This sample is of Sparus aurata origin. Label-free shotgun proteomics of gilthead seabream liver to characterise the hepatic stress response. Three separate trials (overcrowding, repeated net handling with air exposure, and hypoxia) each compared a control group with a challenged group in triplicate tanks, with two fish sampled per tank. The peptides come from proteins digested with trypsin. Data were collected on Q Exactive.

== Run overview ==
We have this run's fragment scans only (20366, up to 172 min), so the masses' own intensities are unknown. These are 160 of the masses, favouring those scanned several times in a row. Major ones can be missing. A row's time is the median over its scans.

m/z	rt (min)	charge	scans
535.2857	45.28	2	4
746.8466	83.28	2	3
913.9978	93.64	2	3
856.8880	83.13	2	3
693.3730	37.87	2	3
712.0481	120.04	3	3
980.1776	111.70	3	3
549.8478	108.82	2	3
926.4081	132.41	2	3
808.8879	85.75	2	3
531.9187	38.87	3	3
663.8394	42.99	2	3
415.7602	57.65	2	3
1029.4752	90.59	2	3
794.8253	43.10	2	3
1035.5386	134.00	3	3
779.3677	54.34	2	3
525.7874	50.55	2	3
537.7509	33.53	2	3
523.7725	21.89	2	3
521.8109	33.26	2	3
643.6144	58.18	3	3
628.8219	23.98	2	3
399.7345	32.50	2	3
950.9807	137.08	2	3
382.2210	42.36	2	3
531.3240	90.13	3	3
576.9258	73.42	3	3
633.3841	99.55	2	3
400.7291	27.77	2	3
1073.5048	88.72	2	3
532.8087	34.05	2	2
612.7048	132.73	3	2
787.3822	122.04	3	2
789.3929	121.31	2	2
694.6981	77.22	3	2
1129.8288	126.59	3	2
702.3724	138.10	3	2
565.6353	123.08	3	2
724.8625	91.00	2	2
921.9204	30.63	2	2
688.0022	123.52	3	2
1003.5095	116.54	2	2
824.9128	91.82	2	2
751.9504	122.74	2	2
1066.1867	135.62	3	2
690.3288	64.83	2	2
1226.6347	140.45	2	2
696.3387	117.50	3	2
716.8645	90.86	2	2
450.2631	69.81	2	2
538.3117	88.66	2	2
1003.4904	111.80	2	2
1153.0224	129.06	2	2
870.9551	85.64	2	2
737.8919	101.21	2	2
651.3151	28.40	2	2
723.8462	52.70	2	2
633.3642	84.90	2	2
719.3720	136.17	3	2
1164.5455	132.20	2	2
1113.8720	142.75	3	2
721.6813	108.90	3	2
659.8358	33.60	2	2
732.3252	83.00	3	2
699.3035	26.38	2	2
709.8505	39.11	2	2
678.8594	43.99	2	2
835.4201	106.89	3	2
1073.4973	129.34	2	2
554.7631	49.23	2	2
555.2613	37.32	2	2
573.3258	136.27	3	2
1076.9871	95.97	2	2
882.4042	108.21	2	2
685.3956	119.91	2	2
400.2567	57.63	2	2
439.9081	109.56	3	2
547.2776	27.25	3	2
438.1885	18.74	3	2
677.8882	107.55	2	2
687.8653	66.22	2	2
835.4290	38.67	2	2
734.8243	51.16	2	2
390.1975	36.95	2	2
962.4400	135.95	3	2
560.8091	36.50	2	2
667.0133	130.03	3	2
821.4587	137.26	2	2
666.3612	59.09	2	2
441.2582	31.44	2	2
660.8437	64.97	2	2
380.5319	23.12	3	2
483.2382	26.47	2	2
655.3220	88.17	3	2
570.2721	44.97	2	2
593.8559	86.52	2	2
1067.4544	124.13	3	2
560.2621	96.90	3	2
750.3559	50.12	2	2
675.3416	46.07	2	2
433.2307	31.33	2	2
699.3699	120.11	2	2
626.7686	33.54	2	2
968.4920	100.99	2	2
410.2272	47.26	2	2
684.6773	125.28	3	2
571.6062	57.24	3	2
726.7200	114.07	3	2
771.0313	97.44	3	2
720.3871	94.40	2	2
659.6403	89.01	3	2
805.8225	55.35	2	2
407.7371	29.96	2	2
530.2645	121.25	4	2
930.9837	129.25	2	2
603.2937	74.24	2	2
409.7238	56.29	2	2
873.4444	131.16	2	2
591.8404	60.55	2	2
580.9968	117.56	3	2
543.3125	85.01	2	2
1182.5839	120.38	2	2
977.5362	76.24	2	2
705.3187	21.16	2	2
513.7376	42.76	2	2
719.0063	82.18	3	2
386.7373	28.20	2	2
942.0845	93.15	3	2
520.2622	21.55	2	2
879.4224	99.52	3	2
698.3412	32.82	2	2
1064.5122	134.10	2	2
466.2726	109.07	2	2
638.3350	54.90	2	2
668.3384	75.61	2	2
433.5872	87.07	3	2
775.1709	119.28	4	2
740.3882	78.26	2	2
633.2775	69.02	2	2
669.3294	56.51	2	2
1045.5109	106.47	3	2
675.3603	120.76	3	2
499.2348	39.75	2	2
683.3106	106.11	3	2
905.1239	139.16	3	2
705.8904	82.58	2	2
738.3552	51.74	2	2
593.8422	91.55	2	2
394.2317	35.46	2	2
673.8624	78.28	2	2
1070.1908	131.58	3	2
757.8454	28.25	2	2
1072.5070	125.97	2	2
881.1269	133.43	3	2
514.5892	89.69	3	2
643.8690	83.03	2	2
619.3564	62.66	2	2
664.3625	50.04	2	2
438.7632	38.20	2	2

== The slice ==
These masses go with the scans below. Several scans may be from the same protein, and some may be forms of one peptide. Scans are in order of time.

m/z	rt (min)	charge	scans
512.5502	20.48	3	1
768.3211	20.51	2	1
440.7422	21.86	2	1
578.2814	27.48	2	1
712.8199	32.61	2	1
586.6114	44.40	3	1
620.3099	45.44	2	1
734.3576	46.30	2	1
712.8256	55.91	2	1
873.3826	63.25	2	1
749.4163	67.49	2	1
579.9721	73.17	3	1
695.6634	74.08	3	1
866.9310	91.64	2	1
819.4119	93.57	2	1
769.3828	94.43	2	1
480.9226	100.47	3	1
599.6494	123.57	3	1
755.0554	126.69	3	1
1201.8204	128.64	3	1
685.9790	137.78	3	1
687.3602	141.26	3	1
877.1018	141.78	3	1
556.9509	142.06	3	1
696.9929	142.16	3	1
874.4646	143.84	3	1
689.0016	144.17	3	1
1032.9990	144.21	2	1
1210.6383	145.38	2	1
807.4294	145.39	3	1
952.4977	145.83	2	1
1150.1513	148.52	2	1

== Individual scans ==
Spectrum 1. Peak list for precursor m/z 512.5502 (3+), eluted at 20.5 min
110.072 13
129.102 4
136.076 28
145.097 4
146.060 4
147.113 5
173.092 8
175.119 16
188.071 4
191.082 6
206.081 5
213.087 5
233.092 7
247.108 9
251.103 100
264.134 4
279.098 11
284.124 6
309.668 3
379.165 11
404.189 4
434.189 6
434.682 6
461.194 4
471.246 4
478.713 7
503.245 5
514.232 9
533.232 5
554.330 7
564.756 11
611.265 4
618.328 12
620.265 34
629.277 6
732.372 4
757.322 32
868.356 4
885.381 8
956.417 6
Peptide: DYETAAQHSENDR
P(correct): 99%
From: DnaJ homolog subfamily C member 3 (dnajc3a, A0A671UUX2)
Peak identities:
y(1) 175.119
y(3) 404.189
y(4) 533.232
y(5) 620.265
y(6) 757.322
y(6)^2+ 379.165
y(7) 885.381
y(8) 956.417
y(8)^2+ 478.713
y(9)^2+ 514.232
y(10)^2+ 564.756
y(11)^2+ 629.277
b(2) 279.098
y(7)-NH3 868.356
y(7)-H2O^2+ 434.189
y(7)-NH3^2+ 434.682
a(2) 251.103
int(TA-CO) 145.097
int(TA) 173.092
H immonium 110.072
Y immonium 136.076

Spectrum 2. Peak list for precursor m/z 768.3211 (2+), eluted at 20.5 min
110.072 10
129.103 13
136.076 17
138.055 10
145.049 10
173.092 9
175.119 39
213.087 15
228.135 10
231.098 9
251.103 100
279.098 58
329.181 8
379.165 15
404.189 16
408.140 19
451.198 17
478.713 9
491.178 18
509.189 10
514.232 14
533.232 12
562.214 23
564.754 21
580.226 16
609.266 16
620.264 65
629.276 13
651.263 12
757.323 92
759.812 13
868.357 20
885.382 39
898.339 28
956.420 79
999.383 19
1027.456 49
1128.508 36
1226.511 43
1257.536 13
Same neutral mass as scan 1, in a different charge state and at about the same time. Recurring here: that scan's y(6), y(6)^2+, y(7), y(8), y(8)^2+, y(9)^2+, y(10)^2+ and y(11)^2+.
Peptide: DYETAAQHSENDR
P(correct): 99%
From: DnaJ homolog subfamily C member 3 (dnajc3a, A0A671UUX2)
Peak identities:
y(1) 175.119
y(3) 404.189
y(4) 533.232
y(5) 620.264
y(6) 757.323
y(6)^2+ 379.165
y(7) 885.382
y(8) 956.420
y(8)^2+ 478.713
y(9) 1027.456
y(9)^2+ 514.232
y(10) 1128.508
y(10)^2+ 564.754
y(11)^2+ 629.276
b(2) 279.098
b(3) 408.140
b(4) 509.189
b(5) 580.226
b(6) 651.263
y(7)-NH3 868.357
b(4)-H2O 491.178
b(5)-H2O 562.214
a(2) 251.103
p-NH3^2+ 759.812
int(TA) 173.092
int(ET-H2O) 213.087
int(ET) 231.098
H immonium 110.072
Y immonium 136.076

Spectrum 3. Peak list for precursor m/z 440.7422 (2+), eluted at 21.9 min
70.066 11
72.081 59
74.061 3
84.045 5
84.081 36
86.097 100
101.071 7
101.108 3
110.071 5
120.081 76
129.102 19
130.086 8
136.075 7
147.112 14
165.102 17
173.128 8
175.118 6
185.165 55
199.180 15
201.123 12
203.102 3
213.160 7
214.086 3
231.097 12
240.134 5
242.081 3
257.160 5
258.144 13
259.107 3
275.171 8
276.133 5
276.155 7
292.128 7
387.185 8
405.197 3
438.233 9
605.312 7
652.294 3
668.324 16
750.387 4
Peptide: VITEYQK
P(correct): 90%
From: N-acetylneuraminate-9-phosphate synthase (NANS, A0A671UX62)
Peak identities:
y(1) 147.112
y(2) 275.171
y(3) 438.233
y(5) 668.324
b(2) 213.160
y(1)-H2O 129.102
y(1)-NH3 130.086
y(2)-H2O 257.160
y(2)-NH3 258.144
a(2) 185.165
int(TE-CO) 203.102
int(TE) 231.097
int(YQ) 292.128
V immonium 72.081
T immonium 74.061
E-H2O immonium 84.045
K-NH3 immonium 84.081
L/I immonium 86.097
Q immonium 101.071
K immonium 101.108
Y immonium 136.075

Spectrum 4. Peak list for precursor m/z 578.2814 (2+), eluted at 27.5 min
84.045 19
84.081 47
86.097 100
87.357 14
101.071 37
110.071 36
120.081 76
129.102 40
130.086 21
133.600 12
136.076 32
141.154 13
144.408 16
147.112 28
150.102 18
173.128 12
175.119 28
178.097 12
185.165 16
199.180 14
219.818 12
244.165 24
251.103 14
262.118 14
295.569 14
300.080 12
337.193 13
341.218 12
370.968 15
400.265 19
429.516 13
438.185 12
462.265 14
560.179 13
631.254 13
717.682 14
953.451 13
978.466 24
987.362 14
Peptide: none found

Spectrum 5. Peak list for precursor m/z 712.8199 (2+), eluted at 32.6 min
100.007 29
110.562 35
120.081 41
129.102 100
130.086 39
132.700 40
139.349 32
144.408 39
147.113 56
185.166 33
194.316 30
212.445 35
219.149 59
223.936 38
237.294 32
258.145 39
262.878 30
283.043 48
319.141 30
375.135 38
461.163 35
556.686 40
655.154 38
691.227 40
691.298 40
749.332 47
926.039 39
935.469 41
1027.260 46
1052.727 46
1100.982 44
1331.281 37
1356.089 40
Peptide: not identified

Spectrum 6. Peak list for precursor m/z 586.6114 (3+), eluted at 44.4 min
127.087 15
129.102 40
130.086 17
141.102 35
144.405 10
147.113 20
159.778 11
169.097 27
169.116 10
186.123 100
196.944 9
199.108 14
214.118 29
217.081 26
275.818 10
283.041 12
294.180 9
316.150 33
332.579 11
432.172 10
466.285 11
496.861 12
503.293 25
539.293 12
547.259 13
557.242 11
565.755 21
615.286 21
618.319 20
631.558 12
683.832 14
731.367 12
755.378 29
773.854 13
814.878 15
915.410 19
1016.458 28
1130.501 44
Peptide: NVTDVVNTC[+57.0215]HDAGISR
P(correct): 99%
From: RNA-splicing ligase RtcB homolog (RTCB, A0A671WMT3)
Peak identities:
y(5) 503.293
y(6) 618.319
y(7) 755.378
y(8) 915.410
y(9) 1016.458
y(10) 1130.501
y(10)^2+ 565.755
y(11)^2+ 615.286
b(2) 214.118
y(10)-NH3^2+ 557.242
a(2) 186.123
int(TD) 217.081
int(VTD) 316.150

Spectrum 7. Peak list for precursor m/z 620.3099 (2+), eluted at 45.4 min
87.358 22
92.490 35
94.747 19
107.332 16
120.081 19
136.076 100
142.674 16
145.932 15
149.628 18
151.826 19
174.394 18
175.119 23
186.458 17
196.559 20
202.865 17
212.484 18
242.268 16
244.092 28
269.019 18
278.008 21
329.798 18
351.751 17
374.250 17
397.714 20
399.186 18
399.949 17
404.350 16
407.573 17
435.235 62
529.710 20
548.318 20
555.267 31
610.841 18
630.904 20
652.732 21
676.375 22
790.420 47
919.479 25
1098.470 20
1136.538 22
Peptide: TGYQNQLPYR
P(correct): 99%
From: Complement C3-like (LOC115582857, A0A671YR33)
Peak identities:
y(1) 175.119
y(3) 435.235
y(4) 548.318
y(5) 676.375
y(6) 790.420
Y immonium 136.076

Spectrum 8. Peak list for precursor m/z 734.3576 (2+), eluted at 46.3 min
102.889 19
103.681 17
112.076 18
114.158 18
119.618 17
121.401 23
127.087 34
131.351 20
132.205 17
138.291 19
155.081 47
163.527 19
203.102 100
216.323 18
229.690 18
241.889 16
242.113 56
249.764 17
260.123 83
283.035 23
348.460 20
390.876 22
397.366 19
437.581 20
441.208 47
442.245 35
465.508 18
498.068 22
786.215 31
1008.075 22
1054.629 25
Peptide: TPNQPANVEGTVGPS
P(correct): 60%
From: Synaptophysin like 2 (SYPL2, A0A671TK32), if the peptide is right
Peak identities:
y(2) 203.102
y(3) 260.123
b(4) 441.208
y(3)-H2O 242.113

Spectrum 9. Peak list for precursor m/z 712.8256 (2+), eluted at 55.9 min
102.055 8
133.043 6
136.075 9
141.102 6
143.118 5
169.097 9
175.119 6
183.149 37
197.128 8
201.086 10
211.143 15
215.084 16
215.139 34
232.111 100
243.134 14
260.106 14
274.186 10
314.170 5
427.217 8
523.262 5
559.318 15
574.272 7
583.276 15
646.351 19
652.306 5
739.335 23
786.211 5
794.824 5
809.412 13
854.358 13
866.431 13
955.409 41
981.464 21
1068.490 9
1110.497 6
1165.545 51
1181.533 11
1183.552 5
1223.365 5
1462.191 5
Peptide: C[+57.0215]VPLTDSESNFR
P(correct): 99%
From: Hexose-6-phosphate dehydrogenase/glucose 1-dehydrogenase (H6PD, A0A671WC99)
Peak identities:
y(1) 175.119
y(4) 523.262
y(5) 652.306
y(6) 739.335
y(7) 854.358
y(8) 955.409
y(9) 1068.490
y(10) 1165.545
y(10)^2+ 583.276
b(2) 260.106
y(10)-H2O^2+ 574.272
a(1) 133.043
a(2) 232.111
int(PL-CO) 183.149
int(VP) 197.128
int(PL) 211.143
int(LT) 215.139
int(PLTD) 427.217
E immonium 102.055

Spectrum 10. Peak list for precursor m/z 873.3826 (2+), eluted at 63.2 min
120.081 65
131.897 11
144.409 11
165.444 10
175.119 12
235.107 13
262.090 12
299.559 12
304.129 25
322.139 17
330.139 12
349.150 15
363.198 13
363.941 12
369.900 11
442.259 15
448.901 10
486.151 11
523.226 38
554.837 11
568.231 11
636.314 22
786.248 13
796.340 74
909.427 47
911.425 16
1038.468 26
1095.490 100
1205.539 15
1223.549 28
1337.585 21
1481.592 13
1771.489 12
Peptide: SSFSNQGEIC[+57.0215]LC[+57.0215]TSR
P(correct): 99%
From: 2-aminomuconic semialdehyde dehydrogenase (ALDH8A1, A0A671W9X5)
Peak identities:
y(1) 175.119
y(3) 363.198
y(4) 523.226
y(5) 636.314
y(6) 796.340
y(7) 909.427
y(8) 1038.468
y(9) 1095.490
y(11) 1337.585
b(3) 322.139
b(3)-H2O 304.129
int(SF) 235.107
int(SNQ) 330.139
int(FSN) 349.150
F immonium 120.081

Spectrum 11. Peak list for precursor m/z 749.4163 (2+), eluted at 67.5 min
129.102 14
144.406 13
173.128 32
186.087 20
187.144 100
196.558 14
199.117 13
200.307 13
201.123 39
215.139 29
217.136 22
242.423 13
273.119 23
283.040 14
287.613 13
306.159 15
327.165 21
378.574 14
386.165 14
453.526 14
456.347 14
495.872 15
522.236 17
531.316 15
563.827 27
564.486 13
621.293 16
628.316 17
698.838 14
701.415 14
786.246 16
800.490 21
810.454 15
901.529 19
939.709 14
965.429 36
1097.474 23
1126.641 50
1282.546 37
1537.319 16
Peptide: VTGNPGATVGLVAVDK
P(correct): 90%
From: Complement C3-like (LOC115582857, A0A671YR33)
Peak identities:
y(5) 531.316
y(7) 701.415
y(8) 800.490
y(9) 901.529
y(12) 1126.641
y(12)^2+ 563.827
b(2) 201.123
y(1)-H2O 129.102
a(2) 173.128
int(TGN) 273.119
int(PGAT) 327.165

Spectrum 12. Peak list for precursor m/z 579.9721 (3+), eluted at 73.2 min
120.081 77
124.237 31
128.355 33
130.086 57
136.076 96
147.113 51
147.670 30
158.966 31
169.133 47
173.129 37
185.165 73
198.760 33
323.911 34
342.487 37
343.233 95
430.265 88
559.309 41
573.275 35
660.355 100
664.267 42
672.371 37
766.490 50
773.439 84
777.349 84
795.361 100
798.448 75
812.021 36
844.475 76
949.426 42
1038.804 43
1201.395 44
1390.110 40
Peptide: VDGHGESLVALTESPVK
P(correct): 99%
From: Hexose-6-phosphate dehydrogenase/glucose 1-dehydrogenase (H6PD, A0A671WC99)
Peak identities:
y(1) 147.113
y(3) 343.233
y(4) 430.265
y(5) 559.309
y(6) 660.355
y(7) 773.439
y(8) 844.475
b(8) 795.361
y(1)-NH3 130.086
b(7)-H2O 664.267
b(8)-H2O 777.349

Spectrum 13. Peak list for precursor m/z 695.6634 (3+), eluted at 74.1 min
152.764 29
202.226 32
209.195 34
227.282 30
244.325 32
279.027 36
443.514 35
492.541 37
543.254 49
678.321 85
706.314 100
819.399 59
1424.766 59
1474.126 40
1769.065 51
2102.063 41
Peptide: DRAEAYIQEEQYEEAIK
P(correct): 60%
From: DnaJ homolog subfamily C member 3 (dnajc3a, A0A671UUX2), if the peptide is right
Peak identities:
b(5) 543.254
b(6) 706.314
b(7) 819.399
a(6) 678.321

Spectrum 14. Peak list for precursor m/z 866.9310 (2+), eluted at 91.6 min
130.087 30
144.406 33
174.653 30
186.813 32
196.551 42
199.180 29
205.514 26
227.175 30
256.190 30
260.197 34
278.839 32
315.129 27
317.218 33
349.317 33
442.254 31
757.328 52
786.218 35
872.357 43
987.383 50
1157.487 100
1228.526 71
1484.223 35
Peptide: HTGDSKMDGLSSKELK
P(correct): 60%
From: Polyhomeotic homolog 2a (Drosophila) (LOC115584478, A0A671X258), if the peptide is right
Peak identities:
y(2) 260.197
b(7) 757.328
b(8) 872.357
y(1)-NH3 130.087

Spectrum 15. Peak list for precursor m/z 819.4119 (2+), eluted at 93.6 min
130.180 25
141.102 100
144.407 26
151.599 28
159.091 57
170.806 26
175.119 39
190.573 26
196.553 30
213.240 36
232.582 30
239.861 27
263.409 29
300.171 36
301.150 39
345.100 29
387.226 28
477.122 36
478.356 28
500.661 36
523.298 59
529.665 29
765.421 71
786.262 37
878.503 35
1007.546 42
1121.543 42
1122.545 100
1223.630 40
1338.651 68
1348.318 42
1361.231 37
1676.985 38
Peptide: IWDSEELLEGYKR
P(correct): 99%
From: Asparagine--tRNA ligase, cytoplasmic (NARS1, A0A671V3Q9)
Peak identities:
y(1) 175.119
y(4) 523.298
y(6) 765.421
y(7) 878.503
y(8) 1007.546
y(10) 1223.630
y(11) 1338.651
b(2) 300.171
W immonium 159.091

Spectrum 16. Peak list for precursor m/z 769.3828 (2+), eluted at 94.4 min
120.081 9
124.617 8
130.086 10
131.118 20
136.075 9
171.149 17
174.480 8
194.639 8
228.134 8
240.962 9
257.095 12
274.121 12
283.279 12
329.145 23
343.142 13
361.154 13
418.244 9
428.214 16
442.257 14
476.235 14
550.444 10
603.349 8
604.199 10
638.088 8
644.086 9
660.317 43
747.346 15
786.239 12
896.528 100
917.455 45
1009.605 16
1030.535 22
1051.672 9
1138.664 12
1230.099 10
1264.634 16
Peptide: LC[+57.0215]SFLGLSPSAEEK
P(correct): 99%
From: Sulfotransferase (LOC115584909, A0A671VM62)
Peak identities:
y(4) 476.235
y(6) 660.317
y(7) 747.346
y(9) 917.455
y(10) 1030.535
y(12) 1264.634
b(2) 274.121
b(3) 361.154
y(1)-NH3 130.086
b(3)-H2O 343.142
F immonium 120.081

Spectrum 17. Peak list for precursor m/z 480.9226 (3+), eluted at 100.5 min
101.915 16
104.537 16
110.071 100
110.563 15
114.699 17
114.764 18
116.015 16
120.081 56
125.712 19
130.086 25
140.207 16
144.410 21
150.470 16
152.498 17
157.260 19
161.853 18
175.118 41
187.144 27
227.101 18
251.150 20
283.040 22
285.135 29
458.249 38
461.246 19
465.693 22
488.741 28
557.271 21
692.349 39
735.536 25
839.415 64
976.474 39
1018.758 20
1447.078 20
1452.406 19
Peptide: LTLHHFSFPWR
P(correct): 99%
From: Hexose-6-phosphate dehydrogenase/glucose 1-dehydrogenase (H6PD, A0A671WC99)
Peak identities:
y(1) 175.118
y(3) 458.249
y(5) 692.349
y(6) 839.415
y(7) 976.474
y(7)^2+ 488.741
y(8)^2+ 557.271
a(2) 187.144
int(LH) 251.150
int(HF) 285.135
H immonium 110.071
F immonium 120.081

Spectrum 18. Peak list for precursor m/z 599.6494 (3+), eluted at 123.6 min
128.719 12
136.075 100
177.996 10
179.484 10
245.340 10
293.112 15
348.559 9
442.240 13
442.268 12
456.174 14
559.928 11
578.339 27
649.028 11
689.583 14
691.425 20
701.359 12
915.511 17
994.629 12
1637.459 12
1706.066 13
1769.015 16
Peptide: EAYYELISHIFAGRK
P(correct): 60%
From: Hexose-6-phosphate dehydrogenase/glucose 1-dehydrogenase (H6PD, A0A671WC99), if the peptide is right
Peak identities:
y(5) 578.339
y(6) 691.425
y(8) 915.511
int(YE) 293.112
int(YYE) 456.174
Y immonium 136.075

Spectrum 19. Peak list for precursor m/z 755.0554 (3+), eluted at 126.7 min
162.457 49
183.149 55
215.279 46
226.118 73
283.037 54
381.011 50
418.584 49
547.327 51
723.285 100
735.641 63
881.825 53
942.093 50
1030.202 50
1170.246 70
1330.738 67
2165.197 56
Peptide: HNPVDC[+57.0215]PIPQSSASILTWLK
P(correct): 60%
From: Zgc:136472 (zgc:136472, A0A671XCP7), if the peptide is right
Peak identities:
y(4) 547.327
y(12) 1330.738
b(6) 723.285

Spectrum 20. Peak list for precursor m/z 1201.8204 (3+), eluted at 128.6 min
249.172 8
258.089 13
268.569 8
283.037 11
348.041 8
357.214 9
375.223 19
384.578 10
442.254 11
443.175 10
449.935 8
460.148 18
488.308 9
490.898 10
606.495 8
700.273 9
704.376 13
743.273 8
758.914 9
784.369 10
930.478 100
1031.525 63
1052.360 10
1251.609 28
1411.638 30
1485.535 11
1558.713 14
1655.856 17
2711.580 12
Peptide: NFDAGWC[+57.0215]SMGASSNPC[+57.0215]SDTFC[+57.0215]GYTPESEIEVK
P(correct): 90%
From: Carboxypeptidase B (CPB1, A0A671XNG6)
Peak identities:
y(3) 375.223
y(4) 488.308
y(6) 704.376
y(8) 930.478
y(9) 1031.525
y(11) 1251.609
y(12) 1411.638
y(13) 1558.713
y(3)-H2O 357.214
b(9)-NH3 1052.360
int(PC[+57.0215]) 258.089
int(PESE) 443.175
int(PC[+57.0215]SD) 460.148

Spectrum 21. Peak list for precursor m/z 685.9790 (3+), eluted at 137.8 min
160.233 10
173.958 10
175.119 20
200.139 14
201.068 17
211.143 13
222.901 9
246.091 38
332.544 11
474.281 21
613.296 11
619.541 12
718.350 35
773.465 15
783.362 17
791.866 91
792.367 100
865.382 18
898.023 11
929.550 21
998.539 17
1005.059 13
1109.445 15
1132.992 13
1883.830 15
Peptide: MNLDPFDRFSDEDIWR
P(correct): 90%
From: ATP-binding cassette, sub-family C (CFTR/MRP), member 2 (abcc2, A0A671YF49)
Peak identities:
y(1) 175.119
y(3) 474.281
y(5) 718.350
y(12)^2+ 791.866
b(2) 246.091
y(12)^2+ M+1 792.367

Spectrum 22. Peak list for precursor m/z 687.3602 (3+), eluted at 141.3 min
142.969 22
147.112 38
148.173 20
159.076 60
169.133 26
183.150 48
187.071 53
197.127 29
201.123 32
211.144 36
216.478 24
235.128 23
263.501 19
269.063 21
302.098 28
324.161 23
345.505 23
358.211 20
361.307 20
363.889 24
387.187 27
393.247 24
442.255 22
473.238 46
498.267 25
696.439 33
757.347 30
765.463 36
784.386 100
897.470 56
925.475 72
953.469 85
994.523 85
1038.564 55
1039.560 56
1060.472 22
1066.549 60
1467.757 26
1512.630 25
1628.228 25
Peptide: GEDLADRPVIPLFDEFVK
P(correct): 99%
From: Cytochrome P450 2J6-like (LOC115591998, A0A671VYG3)
Peak identities:
y(1) 147.112
y(3) 393.247
y(3)^2+ 197.127
y(6) 784.386
y(7) 897.470
y(8) 994.523
b(2) 187.071
b(3) 302.098
b(7) 757.347
b(9) 953.469
b(10) 1066.549
a(2) 159.076
a(9) 925.475
int(IP-CO) 183.150
int(IP) 211.144
int(PLF) 358.211
int(PLFD) 473.238

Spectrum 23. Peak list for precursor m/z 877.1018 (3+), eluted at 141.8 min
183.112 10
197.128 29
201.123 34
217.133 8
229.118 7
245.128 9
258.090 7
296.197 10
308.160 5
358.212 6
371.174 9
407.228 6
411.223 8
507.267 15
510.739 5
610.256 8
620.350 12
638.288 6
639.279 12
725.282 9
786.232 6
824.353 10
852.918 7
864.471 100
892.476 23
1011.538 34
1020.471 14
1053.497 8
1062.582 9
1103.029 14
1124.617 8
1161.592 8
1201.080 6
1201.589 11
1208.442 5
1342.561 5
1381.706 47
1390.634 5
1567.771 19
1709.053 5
Peptide: EVPVVDGGTAHGEPC[+57.0215]IFPFLFQGR
P(correct): 90%
From: Protein sel-1 homolog 1 (SEL1L, A0A671YDA7)
Peak identities:
y(4) 507.267
y(5) 620.350
y(7) 864.471
y(8) 1011.538
y(9) 1124.617
y(11) 1381.706
y(13) 1567.771
y(14)^2+ 852.918
y(19)^2+ 1053.497
y(20)^2+ 1103.029
y(22)^2+ 1201.080
b(2) 229.118
b(3)-H2O 308.160
b(4)-H2O 407.228
a(2) 201.123
int(VP) 197.128
int(FP-CO) 217.133
int(FP) 245.128
int(PC[+57.0215]) 258.090
int(VPV) 296.197
int(IFP) 358.212
int(PC[+57.0215]I) 371.174
int(PVVD) 411.223
y(22)^2+ M+1 1201.589

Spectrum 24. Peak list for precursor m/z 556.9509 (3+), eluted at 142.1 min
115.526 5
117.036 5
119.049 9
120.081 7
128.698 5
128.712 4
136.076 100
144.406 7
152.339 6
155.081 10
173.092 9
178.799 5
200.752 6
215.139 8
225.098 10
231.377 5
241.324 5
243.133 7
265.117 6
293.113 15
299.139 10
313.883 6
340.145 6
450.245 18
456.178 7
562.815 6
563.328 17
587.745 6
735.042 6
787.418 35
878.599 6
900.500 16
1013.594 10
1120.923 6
Peptide: EAYYELISHIFAGR
P(correct): 90%
From: Hexose-6-phosphate dehydrogenase/glucose 1-dehydrogenase (H6PD, A0A671WC99)
Peak identities:
y(4) 450.245
y(5) 563.328
y(7) 787.418
y(8) 900.500
y(9) 1013.594
y(10)-H2O^2+ 562.815
a(2) 173.092
int(EL-CO) 215.139
int(SH) 225.098
int(EL) 243.133
int(YE-CO) 265.117
int(YE) 293.113
int(YYE) 456.178
F immonium 120.081
Y immonium 136.076

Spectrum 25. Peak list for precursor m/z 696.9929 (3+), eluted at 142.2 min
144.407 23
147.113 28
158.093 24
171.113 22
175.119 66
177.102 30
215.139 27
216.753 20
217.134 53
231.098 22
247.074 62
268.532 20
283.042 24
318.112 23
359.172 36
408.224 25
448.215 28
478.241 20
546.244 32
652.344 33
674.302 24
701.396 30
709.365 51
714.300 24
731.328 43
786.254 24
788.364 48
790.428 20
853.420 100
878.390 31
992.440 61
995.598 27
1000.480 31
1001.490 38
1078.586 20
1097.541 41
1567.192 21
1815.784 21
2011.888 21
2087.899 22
Peptide: GFHGFQGFNPFGSGPFNFK
P(correct): 99%
From: DnaJ homolog subfamily C member 3 (dnajc3a, A0A671UUX2)
Peak identities:
y(1) 147.113
y(3) 408.224
y(5) 652.344
y(6) 709.365
y(8) 853.420
y(9) 1000.480
y(10) 1097.541
b(5) 546.244
b(6) 674.302
b(7) 731.328
b(8) 878.390
b(9) 992.440
b(7)-NH3 714.300
a(2) 177.102
int(FNP) 359.172
y(9) M+1 1001.490

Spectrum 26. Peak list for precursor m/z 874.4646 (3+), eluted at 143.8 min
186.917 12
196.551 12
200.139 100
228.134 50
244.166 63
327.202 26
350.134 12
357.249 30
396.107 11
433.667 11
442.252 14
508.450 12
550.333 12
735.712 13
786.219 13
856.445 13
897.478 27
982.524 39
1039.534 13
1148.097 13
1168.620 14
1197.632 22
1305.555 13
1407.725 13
Peptide: NIVEAAAVRDITEASVFDSYILPK
P(correct): 90%
From: 40S ribosomal protein S26 (RPS26, A0A671X569)
Peak identities:
y(2) 244.166
y(3) 357.249
y(8) 982.524
y(10) 1168.620
y(21)^2+ 1148.097
y(22)^2+ 1197.632
b(2) 228.134
b(3) 327.202
a(2) 200.139
int(FDS) 350.134

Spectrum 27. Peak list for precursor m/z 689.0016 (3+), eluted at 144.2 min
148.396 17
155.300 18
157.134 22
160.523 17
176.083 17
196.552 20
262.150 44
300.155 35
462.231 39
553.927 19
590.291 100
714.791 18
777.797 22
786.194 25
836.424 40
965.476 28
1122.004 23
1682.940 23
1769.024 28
Peptide: LADLMEANLEEFVQAESR
P(correct): 90%
From: 2-aminomuconic semialdehyde dehydrogenase (ALDH8A1, A0A671W9X5)
Peak identities:
y(2) 262.150
y(4) 462.231
y(5) 590.291
y(7) 836.424
y(8) 965.476
b(3) 300.155
a(2) 157.134

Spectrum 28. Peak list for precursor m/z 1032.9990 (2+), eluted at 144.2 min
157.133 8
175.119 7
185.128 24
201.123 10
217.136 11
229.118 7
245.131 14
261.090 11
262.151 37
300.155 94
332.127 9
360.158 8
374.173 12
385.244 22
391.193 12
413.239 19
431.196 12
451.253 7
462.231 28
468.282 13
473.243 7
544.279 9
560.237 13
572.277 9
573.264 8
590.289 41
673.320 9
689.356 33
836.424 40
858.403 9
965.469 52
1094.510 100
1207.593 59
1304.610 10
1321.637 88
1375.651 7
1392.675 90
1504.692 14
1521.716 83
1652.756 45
The same neutral mass as scan 27, at another charge and at about the same time. Recurring here: that scan's b(3), y(2), y(4), y(5), y(7) and y(8).
Peptide: LADLMEANLEEFVQAESR
P(correct): 99%
From: 2-aminomuconic semialdehyde dehydrogenase (ALDH8A1, A0A671W9X5)
Peak identities:
y(1) 175.119
y(2) 262.151
y(3) 391.193
y(4) 462.231
y(5) 590.289
y(6) 689.356
y(7) 836.424
y(8) 965.469
y(9) 1094.510
y(10) 1207.593
y(11) 1321.637
y(12) 1392.675
y(13) 1521.716
y(14) 1652.756
b(2) 185.128
b(3) 300.155
b(4) 413.239
b(5) 544.279
b(6) 673.320
b(8) 858.403
y(5)-H2O 572.277
y(5)-NH3 573.264
y(11)-NH3 1304.610
y(12)-NH3 1375.651
y(13)-NH3 1504.692
a(2) 157.133
a(4) 385.244
int(DL-CO) 201.123
int(LM-CO) 217.136
int(DL) 229.118
int(LM) 245.131
int(ME) 261.090
int(MEA) 332.127
int(DLM) 360.158
int(LME) 374.173
int(ADLM) 431.196

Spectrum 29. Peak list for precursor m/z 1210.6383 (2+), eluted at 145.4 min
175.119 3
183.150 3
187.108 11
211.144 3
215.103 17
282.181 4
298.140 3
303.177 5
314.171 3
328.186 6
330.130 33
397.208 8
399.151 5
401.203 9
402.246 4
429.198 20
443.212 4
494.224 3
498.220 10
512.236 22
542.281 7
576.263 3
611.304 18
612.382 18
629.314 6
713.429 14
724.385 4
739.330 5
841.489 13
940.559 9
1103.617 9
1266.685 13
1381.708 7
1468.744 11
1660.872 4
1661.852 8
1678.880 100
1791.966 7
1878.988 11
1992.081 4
Peptide: DVDVLSLPLSDYYVQTPIVQR
P(correct): 99%
From: Hexose-6-phosphate dehydrogenase/glucose 1-dehydrogenase (H6PD, A0A671WC99)
Peak identities:
y(1) 175.119
y(2) 303.177
y(3) 402.246
y(5) 612.382
y(6) 713.429
y(7) 841.489
y(8) 940.559
y(9) 1103.617
y(10) 1266.685
y(11) 1381.708
y(12) 1468.744
y(14) 1678.880
y(15) 1791.966
y(16) 1878.988
y(17) 1992.081
b(2) 215.103
b(3) 330.130
b(4) 429.198
b(5) 542.281
b(6) 629.314
y(14)-H2O 1660.872
y(14)-NH3 1661.852
b(6)-H2O 611.304
b(7)-H2O 724.385
a(2) 187.108
a(4) 401.203
int(LP-CO) 183.150
int(LP) 211.144
int(VDV) 314.171
int(DVL) 328.186
int(PLSDY) 576.263
int(PLSDYY) 739.330

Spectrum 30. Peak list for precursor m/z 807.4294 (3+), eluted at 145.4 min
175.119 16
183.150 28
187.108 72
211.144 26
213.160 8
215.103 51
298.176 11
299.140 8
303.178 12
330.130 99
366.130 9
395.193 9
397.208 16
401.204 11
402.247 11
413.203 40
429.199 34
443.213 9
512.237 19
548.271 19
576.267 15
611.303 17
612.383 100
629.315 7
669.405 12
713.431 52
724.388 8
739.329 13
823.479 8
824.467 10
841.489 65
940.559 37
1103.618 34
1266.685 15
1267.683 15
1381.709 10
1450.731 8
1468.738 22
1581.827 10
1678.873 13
The same neutral mass as scan 29, in a different charge state and at about the same time. Shared peaks include scan 29's y(6), y(7), y(8), y(9), y(10), y(11), y(12) and y(14).
Peptide: DVDVLSLPLSDYYVQTPIVQR
P(correct): 99%
From: Hexose-6-phosphate dehydrogenase/glucose 1-dehydrogenase (H6PD, A0A671WC99)
Peak identities:
y(1) 175.119
y(2) 303.178
y(3) 402.247
y(5) 612.383
y(6) 713.431
y(7) 841.489
y(8) 940.559
y(9) 1103.618
y(10) 1266.685
y(11) 1381.709
y(12) 1468.738
y(13) 1581.827
y(14) 1678.873
b(2) 215.103
b(3) 330.130
b(4) 429.199
b(6) 629.315
y(7)-H2O 823.479
y(7)-NH3 824.467
y(12)-H2O 1450.731
b(6)-H2O 611.303
b(7)-H2O 724.388
a(2) 187.108
a(4) 401.204
int(LP-CO) 183.150
int(LP) 211.144
int(VL) 213.160
int(SLP) 298.176
int(SDY) 366.130
int(PLSD) 413.203
int(PLSDY) 576.267
int(PLSDYY) 739.329
y(10) M+1 1267.683

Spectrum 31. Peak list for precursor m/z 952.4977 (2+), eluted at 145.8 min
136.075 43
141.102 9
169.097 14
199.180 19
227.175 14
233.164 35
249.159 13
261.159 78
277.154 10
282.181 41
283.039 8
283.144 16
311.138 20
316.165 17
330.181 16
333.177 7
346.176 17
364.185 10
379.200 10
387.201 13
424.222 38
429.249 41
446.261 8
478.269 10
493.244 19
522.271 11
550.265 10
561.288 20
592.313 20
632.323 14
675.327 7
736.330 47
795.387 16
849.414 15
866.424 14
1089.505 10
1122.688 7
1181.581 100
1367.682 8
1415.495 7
Peptide: LFYLSVPAFAYADIADK
P(correct): 99%
From: Hexose-6-phosphate dehydrogenase/glucose 1-dehydrogenase (H6PD, A0A671WC99)
Peak identities:
y(3) 333.177
y(4) 446.261
y(5) 561.288
y(6) 632.323
y(7) 795.387
y(8) 866.424
y(11) 1181.581
y(13) 1367.682
b(2) 261.159
b(3) 424.222
a(2) 233.164
int(PA-CO) 141.102
int(PA) 169.097
int(YL-CO) 249.159
int(YL) 277.154
int(FY-CO) 283.144
int(FY) 311.138
int(PAF) 316.165
int(YLS-H2O) 346.176
int(YLS) 364.185
int(PAFA) 387.201
int(PAFAY) 550.265
Y immonium 136.075

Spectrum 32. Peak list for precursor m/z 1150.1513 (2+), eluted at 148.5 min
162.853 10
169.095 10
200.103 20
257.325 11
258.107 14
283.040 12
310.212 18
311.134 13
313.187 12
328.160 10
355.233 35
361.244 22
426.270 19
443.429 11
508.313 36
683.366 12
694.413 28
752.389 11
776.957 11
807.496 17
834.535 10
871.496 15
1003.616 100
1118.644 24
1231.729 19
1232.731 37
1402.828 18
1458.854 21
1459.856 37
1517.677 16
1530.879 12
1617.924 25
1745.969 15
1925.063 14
Peptide: LLQAQESAGGILDPVLSVFLTK
P(correct): 99%
From: Desmoplakin (DSP, A0A671Y523)
Peak identities:
y(3) 361.244
y(4) 508.313
y(6) 694.413
y(7) 807.496
y(9) 1003.616
y(10) 1118.644
y(11) 1231.729
y(14) 1458.854
y(17) 1745.969
b(3) 355.233
b(4) 426.270
b(6) 683.366
b(7)-H2O 752.389
int(QA) 200.103
int(QE) 258.107
int(PVL) 310.212
int(LQA) 313.187
int(QAQ) 328.160
y(14) M+1 1459.856

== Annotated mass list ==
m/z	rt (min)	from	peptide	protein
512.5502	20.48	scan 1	DYETAAQHSENDR	dnajc3a
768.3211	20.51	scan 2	DYETAAQHSENDR	dnajc3a
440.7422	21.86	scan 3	VITEYQK	NANS
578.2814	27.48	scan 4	not assigned	-
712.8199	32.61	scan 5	not assigned	-
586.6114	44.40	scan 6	NVTDVVNTC[+57.0215]HDAGISR	RTCB
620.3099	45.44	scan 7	TGYQNQLPYR	Complement C3-like (A0A671YR33)
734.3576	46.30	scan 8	TPNQPANVEGTVGPS (uncertain)	SYPL2, if the peptide is right
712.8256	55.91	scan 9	C[+57.0215]VPLTDSESNFR	H6PD
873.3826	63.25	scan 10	SSFSNQGEIC[+57.0215]LC[+57.0215]TSR	ALDH8A1
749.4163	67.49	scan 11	VTGNPGATVGLVAVDK	Complement C3-like (A0A671YR33)
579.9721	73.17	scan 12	VDGHGESLVALTESPVK	H6PD
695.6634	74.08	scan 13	DRAEAYIQEEQYEEAIK (uncertain)	dnajc3a, if the peptide is right
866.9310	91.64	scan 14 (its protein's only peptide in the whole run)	HTGDSKMDGLSSKELK (uncertain)	Polyhomeotic homolog 2a (Drosophila) (A0A671X258), if the peptide is right (rests on one peptide)
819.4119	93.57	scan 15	IWDSEELLEGYKR	NARS1
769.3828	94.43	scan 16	LC[+57.0215]SFLGLSPSAEEK	Sulfotransferase (A0A671VM62)
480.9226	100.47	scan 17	LTLHHFSFPWR	H6PD
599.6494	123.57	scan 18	EAYYELISHIFAGRK (uncertain)	H6PD, if the peptide is right
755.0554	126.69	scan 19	HNPVDC[+57.0215]PIPQSSASILTWLK (uncertain)	Zgc:136472 (A0A671XCP7), if the peptide is right
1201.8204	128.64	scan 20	NFDAGWC[+57.0215]SMGASSNPC[+57.0215]SDTFC[+57.0215]GYTPESEIEVK	CPB1
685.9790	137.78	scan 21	MNLDPFDRFSDEDIWR	abcc2
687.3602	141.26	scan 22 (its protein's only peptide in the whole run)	GEDLADRPVIPLFDEFVK	Cytochrome P450 2J6-like (A0A671VYG3) (rests on one peptide)
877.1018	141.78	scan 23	EVPVVDGGTAHGEPC[+57.0215]IFPFLFQGR	SEL1L
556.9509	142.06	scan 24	EAYYELISHIFAGR	H6PD
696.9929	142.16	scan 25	GFHGFQGFNPFGSGPFNFK	dnajc3a
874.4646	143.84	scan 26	NIVEAAAVRDITEASVFDSYILPK	RPS26
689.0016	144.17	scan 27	LADLMEANLEEFVQAESR	ALDH8A1
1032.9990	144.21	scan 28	LADLMEANLEEFVQAESR	ALDH8A1
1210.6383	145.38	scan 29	DVDVLSLPLSDYYVQTPIVQR	H6PD
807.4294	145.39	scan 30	DVDVLSLPLSDYYVQTPIVQR	H6PD
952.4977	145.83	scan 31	LFYLSVPAFAYADIADK	H6PD
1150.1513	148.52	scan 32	LLQAQESAGGILDPVLSVFLTK	DSP

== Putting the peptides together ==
- Scans 1, 2 and 25: 2 peptides of DnaJ homolog subfamily C member 3 (dnajc3a, A0A671UUX2). These scans cover residues 359-371 and 475-493 of its 497 residues. Scan 13 may belong here too.
- Scans 7 and 11: 2 peptides of Complement C3-like (LOC115582857, A0A671YR33). These scans cover residues 574-589 and 1044-1053 of its 1654 residues.
- Scans 9, 12, 17, 24, 29, 30 and 31: 6 peptides of Hexose-6-phosphate dehydrogenase/glucose 1-dehydrogenase (H6PD, A0A671WC99). These scans cover residues 144-160, 436-470, 597-607, 618-629 and 703-719 of its 786 residues. Scan 18 may belong here too.
- Scans 10, 27 and 28: 2 peptides of 2-aminomuconic semialdehyde dehydrogenase (ALDH8A1, A0A671W9X5). These scans cover residues 77-94 and 279-293 of its 488 residues.